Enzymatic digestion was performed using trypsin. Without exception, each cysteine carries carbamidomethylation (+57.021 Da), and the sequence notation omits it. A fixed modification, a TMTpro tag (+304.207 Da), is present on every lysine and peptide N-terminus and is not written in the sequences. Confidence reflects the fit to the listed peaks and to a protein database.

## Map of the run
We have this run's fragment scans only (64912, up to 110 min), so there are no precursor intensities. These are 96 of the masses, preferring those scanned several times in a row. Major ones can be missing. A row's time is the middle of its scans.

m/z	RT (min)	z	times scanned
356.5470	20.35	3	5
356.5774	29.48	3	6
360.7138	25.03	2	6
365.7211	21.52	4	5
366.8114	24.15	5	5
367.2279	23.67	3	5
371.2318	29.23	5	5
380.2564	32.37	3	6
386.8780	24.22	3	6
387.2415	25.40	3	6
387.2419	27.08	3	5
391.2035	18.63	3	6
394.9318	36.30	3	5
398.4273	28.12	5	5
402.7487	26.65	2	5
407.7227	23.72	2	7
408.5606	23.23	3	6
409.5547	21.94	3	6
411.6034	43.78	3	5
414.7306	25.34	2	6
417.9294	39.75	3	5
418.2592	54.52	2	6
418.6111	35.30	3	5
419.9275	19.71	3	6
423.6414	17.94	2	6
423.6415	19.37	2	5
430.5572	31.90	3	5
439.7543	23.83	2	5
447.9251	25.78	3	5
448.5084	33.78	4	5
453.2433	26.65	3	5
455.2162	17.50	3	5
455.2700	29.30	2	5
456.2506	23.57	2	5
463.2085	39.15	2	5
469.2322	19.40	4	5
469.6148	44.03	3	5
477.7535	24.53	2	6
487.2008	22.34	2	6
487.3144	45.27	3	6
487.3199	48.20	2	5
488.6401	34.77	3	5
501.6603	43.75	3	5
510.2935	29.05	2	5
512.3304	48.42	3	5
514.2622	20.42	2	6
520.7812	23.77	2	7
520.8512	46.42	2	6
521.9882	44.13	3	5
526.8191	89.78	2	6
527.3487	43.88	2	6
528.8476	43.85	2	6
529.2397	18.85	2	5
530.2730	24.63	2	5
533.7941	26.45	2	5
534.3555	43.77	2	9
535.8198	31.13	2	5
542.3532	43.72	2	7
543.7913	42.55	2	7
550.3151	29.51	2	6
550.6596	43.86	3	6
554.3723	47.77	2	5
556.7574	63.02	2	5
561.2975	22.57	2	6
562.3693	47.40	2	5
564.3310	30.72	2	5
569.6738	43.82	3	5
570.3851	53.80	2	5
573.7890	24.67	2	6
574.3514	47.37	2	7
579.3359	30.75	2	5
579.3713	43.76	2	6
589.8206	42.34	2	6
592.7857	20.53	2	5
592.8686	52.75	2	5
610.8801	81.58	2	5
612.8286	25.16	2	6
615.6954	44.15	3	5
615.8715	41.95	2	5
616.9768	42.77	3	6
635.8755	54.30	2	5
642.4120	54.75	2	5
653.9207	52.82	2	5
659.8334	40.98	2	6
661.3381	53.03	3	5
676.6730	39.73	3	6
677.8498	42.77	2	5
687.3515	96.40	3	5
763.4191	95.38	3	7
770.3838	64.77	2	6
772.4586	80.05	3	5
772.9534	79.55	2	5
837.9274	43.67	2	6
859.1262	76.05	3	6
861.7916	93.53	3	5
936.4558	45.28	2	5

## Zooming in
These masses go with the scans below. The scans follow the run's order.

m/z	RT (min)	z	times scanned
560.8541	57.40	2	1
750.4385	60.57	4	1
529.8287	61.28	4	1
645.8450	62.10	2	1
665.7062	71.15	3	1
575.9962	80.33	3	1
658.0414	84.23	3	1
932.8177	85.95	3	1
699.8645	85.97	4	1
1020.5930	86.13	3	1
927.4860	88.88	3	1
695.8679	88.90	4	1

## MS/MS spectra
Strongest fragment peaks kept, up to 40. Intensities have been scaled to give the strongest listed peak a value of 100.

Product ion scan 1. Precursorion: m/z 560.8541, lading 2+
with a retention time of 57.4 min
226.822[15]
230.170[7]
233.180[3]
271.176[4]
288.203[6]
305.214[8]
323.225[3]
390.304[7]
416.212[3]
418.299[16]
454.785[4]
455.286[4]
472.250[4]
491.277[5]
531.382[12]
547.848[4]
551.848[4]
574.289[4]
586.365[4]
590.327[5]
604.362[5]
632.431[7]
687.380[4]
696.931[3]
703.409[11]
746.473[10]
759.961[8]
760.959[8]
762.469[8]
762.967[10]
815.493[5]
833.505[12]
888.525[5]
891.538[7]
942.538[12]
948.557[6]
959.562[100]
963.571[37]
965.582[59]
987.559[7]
Putative peptide: IITNSLR 99%
Assigned peaks:
226.822[15] none
230.170[7] none
233.180[3] none
271.176[4] y2-NH3
288.203[6] y2
305.214[8] whole tag
323.225[3] none
390.304[7] a1
416.212[3] int(ITNS)
418.299[16] b1
454.785[4] none
455.286[4] none
472.250[4] y4-NH3
491.277[5] none
531.382[12] b2
547.848[4] none
551.848[4] precursor-H2O²⁺
574.289[4] none
586.365[4] none
590.327[5] y5
604.362[5] none
632.431[7] b3
687.380[4] none
696.931[3] none
703.409[11] y6
746.473[10] b4
759.961[8] none
760.959[8] none
762.469[8] none
762.967[10] none
815.493[5] b5-H2O
833.505[12] b5
888.525[5] none
891.538[7] none
942.538[12] none
948.557[6] none
959.562[100] none
963.571[37] none
965.582[59] none
987.559[7] none

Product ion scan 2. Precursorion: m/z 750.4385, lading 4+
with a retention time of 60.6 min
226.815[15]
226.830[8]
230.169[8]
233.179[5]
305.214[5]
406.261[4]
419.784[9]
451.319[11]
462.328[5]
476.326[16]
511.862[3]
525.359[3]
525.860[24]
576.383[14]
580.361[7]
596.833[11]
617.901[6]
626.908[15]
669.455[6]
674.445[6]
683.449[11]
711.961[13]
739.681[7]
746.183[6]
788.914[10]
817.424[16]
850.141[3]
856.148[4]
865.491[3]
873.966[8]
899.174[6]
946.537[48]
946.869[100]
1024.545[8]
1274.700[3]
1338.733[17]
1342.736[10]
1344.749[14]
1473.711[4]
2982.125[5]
Putative peptide: TKIVTTLGPATDRDNNLEK 99%
Assigned peaks:
226.815[15] none
226.830[8] none
230.169[8] none
233.179[5] none
305.214[5] whole tag
406.261[4] b1
419.784[9] b2²⁺
451.319[11] y1
462.328[5] none
476.326[16] b3²⁺
511.862[3] none
525.359[3] none
525.860[24] b4²⁺
576.383[14] b5²⁺
580.361[7] y2
596.833[11] y7²⁺
617.901[6] b6-H2O²⁺
626.908[15] b6²⁺
669.455[6] none
674.445[6] b7-H2O²⁺
683.449[11] b7²⁺
711.961[13] b8²⁺
739.681[7] none
746.183[6] precursor-NH3⁴⁺
788.914[10] y11²⁺
817.424[16] y12²⁺
850.141[3] b18³⁺
856.148[4] none
865.491[3] none
873.966[8] y13²⁺
899.174[6] none
946.537[48] none
946.869[100] none
1024.545[8] y16²⁺
1274.700[3] b18²⁺
1338.733[17] none
1342.736[10] none
1344.749[14] none
1473.711[4] none
2982.125[5] none

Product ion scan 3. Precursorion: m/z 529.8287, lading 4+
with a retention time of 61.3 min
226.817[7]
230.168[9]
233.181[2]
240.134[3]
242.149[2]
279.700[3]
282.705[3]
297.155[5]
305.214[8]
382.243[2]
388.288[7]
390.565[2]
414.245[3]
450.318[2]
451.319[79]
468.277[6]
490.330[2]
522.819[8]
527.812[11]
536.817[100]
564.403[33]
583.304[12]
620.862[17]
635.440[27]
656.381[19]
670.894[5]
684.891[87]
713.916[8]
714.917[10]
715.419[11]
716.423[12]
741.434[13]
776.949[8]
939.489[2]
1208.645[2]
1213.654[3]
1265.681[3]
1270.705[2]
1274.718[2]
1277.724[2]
Putative peptide: YN(deam)GKPAAGIAIK 99%
Assigned peaks:
226.817[7] none
230.168[9] none
233.181[2] none
240.134[3] int(PAA)
242.149[2] int(AGI)
279.700[3] none
282.705[3] y2²⁺
297.155[5] int(PAAG)
305.214[8] whole tag
382.243[2] none
388.288[7] none
390.565[2] none
414.245[3] none
450.318[2] none
451.319[79] y1
468.277[6] b1
490.330[2] int(GK)
522.819[8] none
527.812[11] b4-H2O²⁺
536.817[100] b4²⁺
564.403[33] y2
583.304[12] b2
620.862[17] b6²⁺
635.440[27] y3
656.381[19] b7²⁺
670.894[5] none
684.891[87] b8²⁺
713.916[8] none
714.917[10] none
715.419[11] none
716.423[12] none
741.434[13] b9²⁺
776.949[8] b10²⁺
939.489[2] none
1208.645[2] none
1213.654[3] none
1265.681[3] none
1270.705[2] none
1274.718[2] none
1277.724[2] none

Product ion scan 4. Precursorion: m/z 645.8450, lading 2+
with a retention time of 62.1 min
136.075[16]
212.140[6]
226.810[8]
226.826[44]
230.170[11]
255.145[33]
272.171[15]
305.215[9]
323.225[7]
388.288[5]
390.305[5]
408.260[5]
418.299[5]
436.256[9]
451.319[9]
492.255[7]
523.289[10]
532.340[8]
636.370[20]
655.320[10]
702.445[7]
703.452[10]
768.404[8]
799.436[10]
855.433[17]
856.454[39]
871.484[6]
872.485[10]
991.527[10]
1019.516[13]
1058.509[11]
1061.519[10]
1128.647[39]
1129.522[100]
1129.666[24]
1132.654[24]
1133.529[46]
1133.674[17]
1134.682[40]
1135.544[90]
Putative peptide: MSLYGYPR 99%
Assigned peaks:
136.075[16] Y immonium
212.140[6] none
226.810[8] none
226.826[44] none
230.170[11] none
255.145[33] y2-NH3
272.171[15] y2
305.215[9] whole tag
323.225[7] none
388.288[5] none
390.305[5] none
408.260[5] a1
418.299[5] none
436.256[9] b1
451.319[9] none
492.255[7] y4
523.289[10] b2
532.340[8] none
636.370[20] b3
655.320[10] y5
702.445[7] none
703.452[10] none
768.404[8] y6
799.436[10] b4
855.433[17] y7
856.454[39] b5
871.484[6] none
872.485[10] none
991.527[10] a6
1019.516[13] b6
1058.509[11] none
1061.519[10] none
1128.647[39] none
1129.522[100] none
1129.666[24] none
1132.654[24] none
1133.529[46] none
1133.674[17] none
1134.682[40] none
1135.544[90] none

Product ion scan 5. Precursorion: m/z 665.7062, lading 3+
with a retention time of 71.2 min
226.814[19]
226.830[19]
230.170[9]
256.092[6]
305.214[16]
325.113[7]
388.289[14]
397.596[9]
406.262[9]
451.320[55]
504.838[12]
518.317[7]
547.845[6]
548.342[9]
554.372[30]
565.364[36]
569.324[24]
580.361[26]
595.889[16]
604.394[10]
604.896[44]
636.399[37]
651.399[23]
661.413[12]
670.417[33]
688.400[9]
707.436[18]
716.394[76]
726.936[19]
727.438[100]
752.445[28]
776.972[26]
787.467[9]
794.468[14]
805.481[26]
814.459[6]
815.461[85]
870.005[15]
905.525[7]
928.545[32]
Putative peptide: TYFVLN(deam)GTSAANK 95%
Assigned peaks:
226.814[19] none
226.830[19] none
230.170[9] none
256.092[6] none
305.214[16] whole tag
325.113[7] none
388.289[14] none
397.596[9] none
406.262[9] b1
451.320[55] y1
504.838[12] none
518.317[7] none
547.845[6] none
548.342[9] none
554.372[30] none
565.364[36] y2
569.324[24] b2
580.361[26] none
595.889[16] none
604.394[10] none
604.896[44] none
636.399[37] y3
651.399[23] none
661.413[12] none
670.417[33] none
688.400[9] a3
707.436[18] y4
716.394[76] b3
726.936[19] none
727.438[100] none
752.445[28] none
776.972[26] none
787.467[9] a4
794.468[14] y5
805.481[26] none
814.459[6] none
815.461[85] b4
870.005[15] none
905.525[7] none
928.545[32] b5

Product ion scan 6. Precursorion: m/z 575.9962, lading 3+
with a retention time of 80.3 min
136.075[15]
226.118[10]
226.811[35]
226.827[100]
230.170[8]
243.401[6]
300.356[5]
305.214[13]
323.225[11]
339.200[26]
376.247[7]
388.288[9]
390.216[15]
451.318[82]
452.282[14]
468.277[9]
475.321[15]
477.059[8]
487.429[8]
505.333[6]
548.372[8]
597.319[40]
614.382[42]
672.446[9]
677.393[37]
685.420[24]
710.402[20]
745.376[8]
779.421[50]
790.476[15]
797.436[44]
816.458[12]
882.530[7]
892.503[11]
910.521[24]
Putative peptide: YEISLMAYK 99%
Assigned peaks:
136.075[15] Y immonium
226.118[10] none
226.811[35] none
226.827[100] none
230.170[8] none
243.401[6] none
300.356[5] none
305.214[13] whole tag
323.225[11] none
339.200[26] none
376.247[7] none
388.288[9] none
390.216[15] none
451.318[82] y1
452.282[14] none
468.277[9] b1
475.321[15] none
477.059[8] none
487.429[8] none
505.333[6] none
548.372[8] none
597.319[40] b2
614.382[42] y2
672.446[9] none
677.393[37] none
685.420[24] y3
710.402[20] b3
745.376[8] none
779.421[50] b4-H2O
790.476[15] none
797.436[44] b4
816.458[12] y4
882.530[7] a5
892.503[11] b5-H2O
910.521[24] b5

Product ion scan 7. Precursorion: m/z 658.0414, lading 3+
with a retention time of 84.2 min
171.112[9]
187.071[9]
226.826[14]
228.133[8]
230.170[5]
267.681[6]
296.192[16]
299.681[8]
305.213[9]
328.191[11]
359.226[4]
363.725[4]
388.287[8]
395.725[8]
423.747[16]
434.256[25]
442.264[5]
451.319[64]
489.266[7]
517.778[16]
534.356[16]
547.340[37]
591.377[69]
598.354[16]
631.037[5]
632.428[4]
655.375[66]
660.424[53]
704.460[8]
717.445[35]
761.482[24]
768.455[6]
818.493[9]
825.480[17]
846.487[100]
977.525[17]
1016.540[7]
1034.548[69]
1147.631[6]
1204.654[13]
Putative peptide: EILGEMGLGLGM(ox)K 99%
Assigned peaks:
171.112[9] int(LG)
187.071[9] int(GE)
226.826[14] none
228.133[8] int(GLG)
230.170[5] none
267.681[6] y2-CH4SO²⁺
296.192[16] y3-CH4SO²⁺
299.681[8] y2²⁺
305.213[9] whole tag
328.191[11] y3²⁺
359.226[4] none
363.725[4] none
388.287[8] none
395.725[8] none
423.747[16] none
434.256[25] b1
442.264[5] none
451.319[64] y1
489.266[7] none
517.778[16] none
534.356[16] y2-CH4SO
547.340[37] b2
591.377[69] y3-CH4SO
598.354[16] y2
631.037[5] none
632.428[4] a3
655.375[66] y3
660.424[53] b3
704.460[8] y4-CH4SO
717.445[35] b4
761.482[24] y5-CH4SO
768.455[6] y4
818.493[9] a5
825.480[17] y5
846.487[100] b5
977.525[17] b6
1016.540[7] b7-H2O
1034.548[69] b7
1147.631[6] b8
1204.654[13] b9

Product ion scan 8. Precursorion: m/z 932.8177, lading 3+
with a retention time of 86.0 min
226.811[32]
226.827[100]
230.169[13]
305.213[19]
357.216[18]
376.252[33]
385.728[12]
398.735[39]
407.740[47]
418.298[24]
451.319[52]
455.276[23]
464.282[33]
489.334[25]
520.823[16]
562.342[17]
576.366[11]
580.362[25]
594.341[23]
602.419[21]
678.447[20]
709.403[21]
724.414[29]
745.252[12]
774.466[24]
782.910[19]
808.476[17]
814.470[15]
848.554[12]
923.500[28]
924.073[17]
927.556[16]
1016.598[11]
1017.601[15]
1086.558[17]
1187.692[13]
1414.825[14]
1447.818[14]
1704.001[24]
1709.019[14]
Putative peptide: ALSHTLLM(ox)FDNFYDVEEK 99%
Assigned peaks:
226.811[32] none
226.827[100] none
230.169[13] none
305.213[19] whole tag
357.216[18] b4²⁺
376.252[33] b1
385.728[12] none
398.735[39] b5-H2O²⁺
407.740[47] b5²⁺
418.298[24] none
451.319[52] y1
455.276[23] b6-H2O²⁺
464.282[33] b6²⁺
489.334[25] b2
520.823[16] b7²⁺
562.342[17] none
576.366[11] b3
580.362[25] y2
594.341[23] b8²⁺
602.419[21] none
678.447[20] none
709.403[21] y3
724.414[29] none
745.252[12] none
774.466[24] none
782.910[19] none
808.476[17] y4
814.470[15] b5
848.554[12] none
923.500[28] y5
924.073[17] none
927.556[16] b6
1016.598[11] none
1017.601[15] none
1086.558[17] y6
1187.692[13] none
1414.825[14] none
1447.818[14] none
1704.001[24] none
1709.019[14] none
Looks chimeric with: ALLGDIEGINIK, 2+, precursor 932.57. Ions: b3 602.42, y3 678.45, b5 774.47, y5 848.55, b7 1016.60

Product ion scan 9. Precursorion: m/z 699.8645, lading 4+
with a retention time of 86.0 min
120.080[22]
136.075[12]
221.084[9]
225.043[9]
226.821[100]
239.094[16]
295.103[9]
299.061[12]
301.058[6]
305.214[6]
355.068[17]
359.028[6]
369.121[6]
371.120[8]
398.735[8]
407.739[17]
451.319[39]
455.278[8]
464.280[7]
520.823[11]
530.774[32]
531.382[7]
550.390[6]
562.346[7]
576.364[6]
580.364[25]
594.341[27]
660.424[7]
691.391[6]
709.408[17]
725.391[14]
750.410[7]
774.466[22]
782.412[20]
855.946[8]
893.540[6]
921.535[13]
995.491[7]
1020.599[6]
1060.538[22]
The same neutral mass as scan 8, at another charge and at about the same time. Recurring here: that scan's b3, b5²⁺, b6²⁺, b7²⁺, b8²⁺, y1, y2 and y3.
Putative peptide: ALSHTLLM(ox)FDNFYDVEEK 99%
Assigned peaks:
120.080[22] F immonium
136.075[12] Y immonium
221.084[9] none
225.043[9] none
226.821[100] none
239.094[16] none
295.103[9] none
299.061[12] none
301.058[6] none
305.214[6] whole tag
355.068[17] none
359.028[6] none
369.121[6] none
371.120[8] none
398.735[8] b5-H2O²⁺
407.739[17] b5²⁺
451.319[39] y1
455.278[8] b6-H2O²⁺
464.280[7] b6²⁺
520.823[11] b7²⁺
530.774[32] none
531.382[7] none
550.390[6] none
562.346[7] y2-H2O
576.364[6] b3
580.364[25] y2
594.341[27] b8²⁺
660.424[7] none
691.391[6] y3-H2O
709.408[17] y3
725.391[14] b10²⁺
750.410[7] none
774.466[22] none
782.412[20] b11²⁺
855.946[8] b12²⁺
893.540[6] none
921.535[13] none
995.491[7] none
1020.599[6] none
1060.538[22] none

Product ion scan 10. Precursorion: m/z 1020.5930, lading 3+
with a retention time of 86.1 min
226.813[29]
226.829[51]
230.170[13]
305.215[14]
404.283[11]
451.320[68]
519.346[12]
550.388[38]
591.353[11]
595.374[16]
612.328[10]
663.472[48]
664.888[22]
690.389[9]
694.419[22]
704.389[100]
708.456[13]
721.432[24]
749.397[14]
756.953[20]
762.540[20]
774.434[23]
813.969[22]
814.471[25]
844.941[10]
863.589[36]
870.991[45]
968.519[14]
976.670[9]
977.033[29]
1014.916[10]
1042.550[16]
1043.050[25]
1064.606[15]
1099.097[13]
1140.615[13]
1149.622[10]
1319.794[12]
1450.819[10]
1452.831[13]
Putative peptide: VETDKFLANNPDMITVLVK 99%
Assigned peaks:
226.813[29] none
226.829[51] none
230.170[13] none
305.215[14] whole tag
404.283[11] b1
451.320[68] y1
519.346[12] none
550.388[38] y2
591.353[11] b5²⁺
595.374[16] none
612.328[10] none
663.472[48] y3
664.888[22] b6²⁺
690.389[9] none
694.419[22] none
704.389[100] none
708.456[13] none
721.432[24] b7²⁺
749.397[14] b4
756.953[20] b8²⁺
762.540[20] y4
774.434[23] none
813.969[22] b9²⁺
814.471[25] b9²⁺+i
844.941[10] none
863.589[36] y5
870.991[45] b10²⁺
968.519[14] b12-NH3²⁺
976.670[9] y6
977.033[29] b12²⁺
1014.916[10] precursor-NH3³⁺
1042.550[16] b13²⁺
1043.050[25] b13²⁺+i
1064.606[15] none
1099.097[13] b14²⁺
1140.615[13] b15-H2O²⁺
1149.622[10] b15²⁺
1319.794[12] y9
1450.819[10] none
1452.831[13] none

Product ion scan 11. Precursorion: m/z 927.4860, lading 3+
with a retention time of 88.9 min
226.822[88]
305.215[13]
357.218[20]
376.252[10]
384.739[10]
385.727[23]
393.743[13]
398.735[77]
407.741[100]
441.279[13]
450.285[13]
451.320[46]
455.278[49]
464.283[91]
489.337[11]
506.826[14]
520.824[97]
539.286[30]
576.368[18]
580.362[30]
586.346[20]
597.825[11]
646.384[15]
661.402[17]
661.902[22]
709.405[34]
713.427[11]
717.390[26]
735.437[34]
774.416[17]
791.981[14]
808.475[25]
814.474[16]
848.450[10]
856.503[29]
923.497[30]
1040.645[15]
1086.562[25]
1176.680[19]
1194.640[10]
Relative to scan 9, the neutral mass is about 15.99 Da lighter. The peaks in common include that scan's b3, b5²⁺, b6²⁺, b7²⁺, y1, y2 and y3. Shifted by that mass, divided by the ion's charge: scan 9's b8²⁺ to 586.35, b10²⁺ to 717.39, b11²⁺ to 774.42.
Putative peptide: ALSHTLLMFDNFYDVEEK 99%
Assigned peaks:
226.822[88] none
305.215[13] whole tag
357.218[20] b4²⁺
376.252[10] b1
384.739[10] none
385.727[23] none
393.743[13] none
398.735[77] b5-H2O²⁺
407.741[100] b5²⁺
441.279[13] none
450.285[13] none
451.320[46] y1
455.278[49] b6-H2O²⁺
464.283[91] b6²⁺
489.337[11] b2
506.826[14] none
520.824[97] b7²⁺
539.286[30] none
576.368[18] b3
580.362[30] y2
586.346[20] b8²⁺
597.825[11] none
646.384[15] none
661.402[17] none
661.902[22] none
709.405[34] y3
713.427[11] b4
717.390[26] b10²⁺
735.437[34] none
774.416[17] b11²⁺
791.981[14] none
808.475[25] y4
814.474[16] b5
848.450[10] none
856.503[29] none
923.497[30] y5
1040.645[15] b7
1086.562[25] y6
1176.680[19] none
1194.640[10] none

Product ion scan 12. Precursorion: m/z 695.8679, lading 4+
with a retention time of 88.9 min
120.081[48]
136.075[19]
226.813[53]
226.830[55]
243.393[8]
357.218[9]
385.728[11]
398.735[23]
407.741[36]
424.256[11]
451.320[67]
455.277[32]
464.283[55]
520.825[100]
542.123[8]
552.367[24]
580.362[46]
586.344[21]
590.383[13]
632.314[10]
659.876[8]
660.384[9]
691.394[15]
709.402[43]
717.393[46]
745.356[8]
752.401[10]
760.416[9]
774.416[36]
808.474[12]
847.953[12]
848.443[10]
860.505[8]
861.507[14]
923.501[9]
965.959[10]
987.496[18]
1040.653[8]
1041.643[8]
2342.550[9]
The same neutral mass as scan 11, at another charge and at about the same time. The peaks in common include that scan's b8²⁺, b10²⁺, b11²⁺, y1, y2, y3, y4 and y5.
Putative peptide: ALSHTLLMFDNFYDVEEK 99%
Assigned peaks:
120.081[48] F immonium
136.075[19] Y immonium
226.813[53] none
226.830[55] none
243.393[8] none
357.218[9] b4²⁺
385.728[11] none
398.735[23] b5-H2O²⁺
407.741[36] b5²⁺
424.256[11] none
451.320[67] y1
455.277[32] b6-H2O²⁺
464.283[55] b6²⁺
520.825[100] b7²⁺
542.123[8] none
552.367[24] none
580.362[46] y2
586.344[21] b8²⁺
590.383[13] none
632.314[10] none
659.876[8] b9²⁺
660.384[9] b9²⁺+i
691.394[15] y3-H2O
709.402[43] y3
717.393[46] b10²⁺
745.356[8] none
752.401[10] none
760.416[9] none
774.416[36] b11²⁺
808.474[12] y4
847.953[12] b12²⁺
848.443[10] none
860.505[8] none
861.507[14] none
923.501[9] y5
965.959[10] none
987.496[18] none
1040.653[8] none
1041.643[8] none
2342.550[9] none

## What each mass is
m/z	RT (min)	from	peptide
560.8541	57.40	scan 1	IITNSLR
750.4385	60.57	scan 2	TKIVTTLGPATDRDNNLEK
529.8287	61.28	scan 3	YN(deam)GKPAAGIAIK
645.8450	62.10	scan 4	MSLYGYPR
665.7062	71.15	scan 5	TYFVLN(deam)GTSAANK
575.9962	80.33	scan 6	YEISLMAYK
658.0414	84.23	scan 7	EILGEMGLGLGM(ox)K
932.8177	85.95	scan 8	ALSHTLLM(ox)FDNFYDVEEK
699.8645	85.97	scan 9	ALSHTLLM(ox)FDNFYDVEEK
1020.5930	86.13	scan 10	VETDKFLANNPDMITVLVK
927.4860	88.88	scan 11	ALSHTLLMFDNFYDVEEK
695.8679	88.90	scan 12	ALSHTLLMFDNFYDVEEK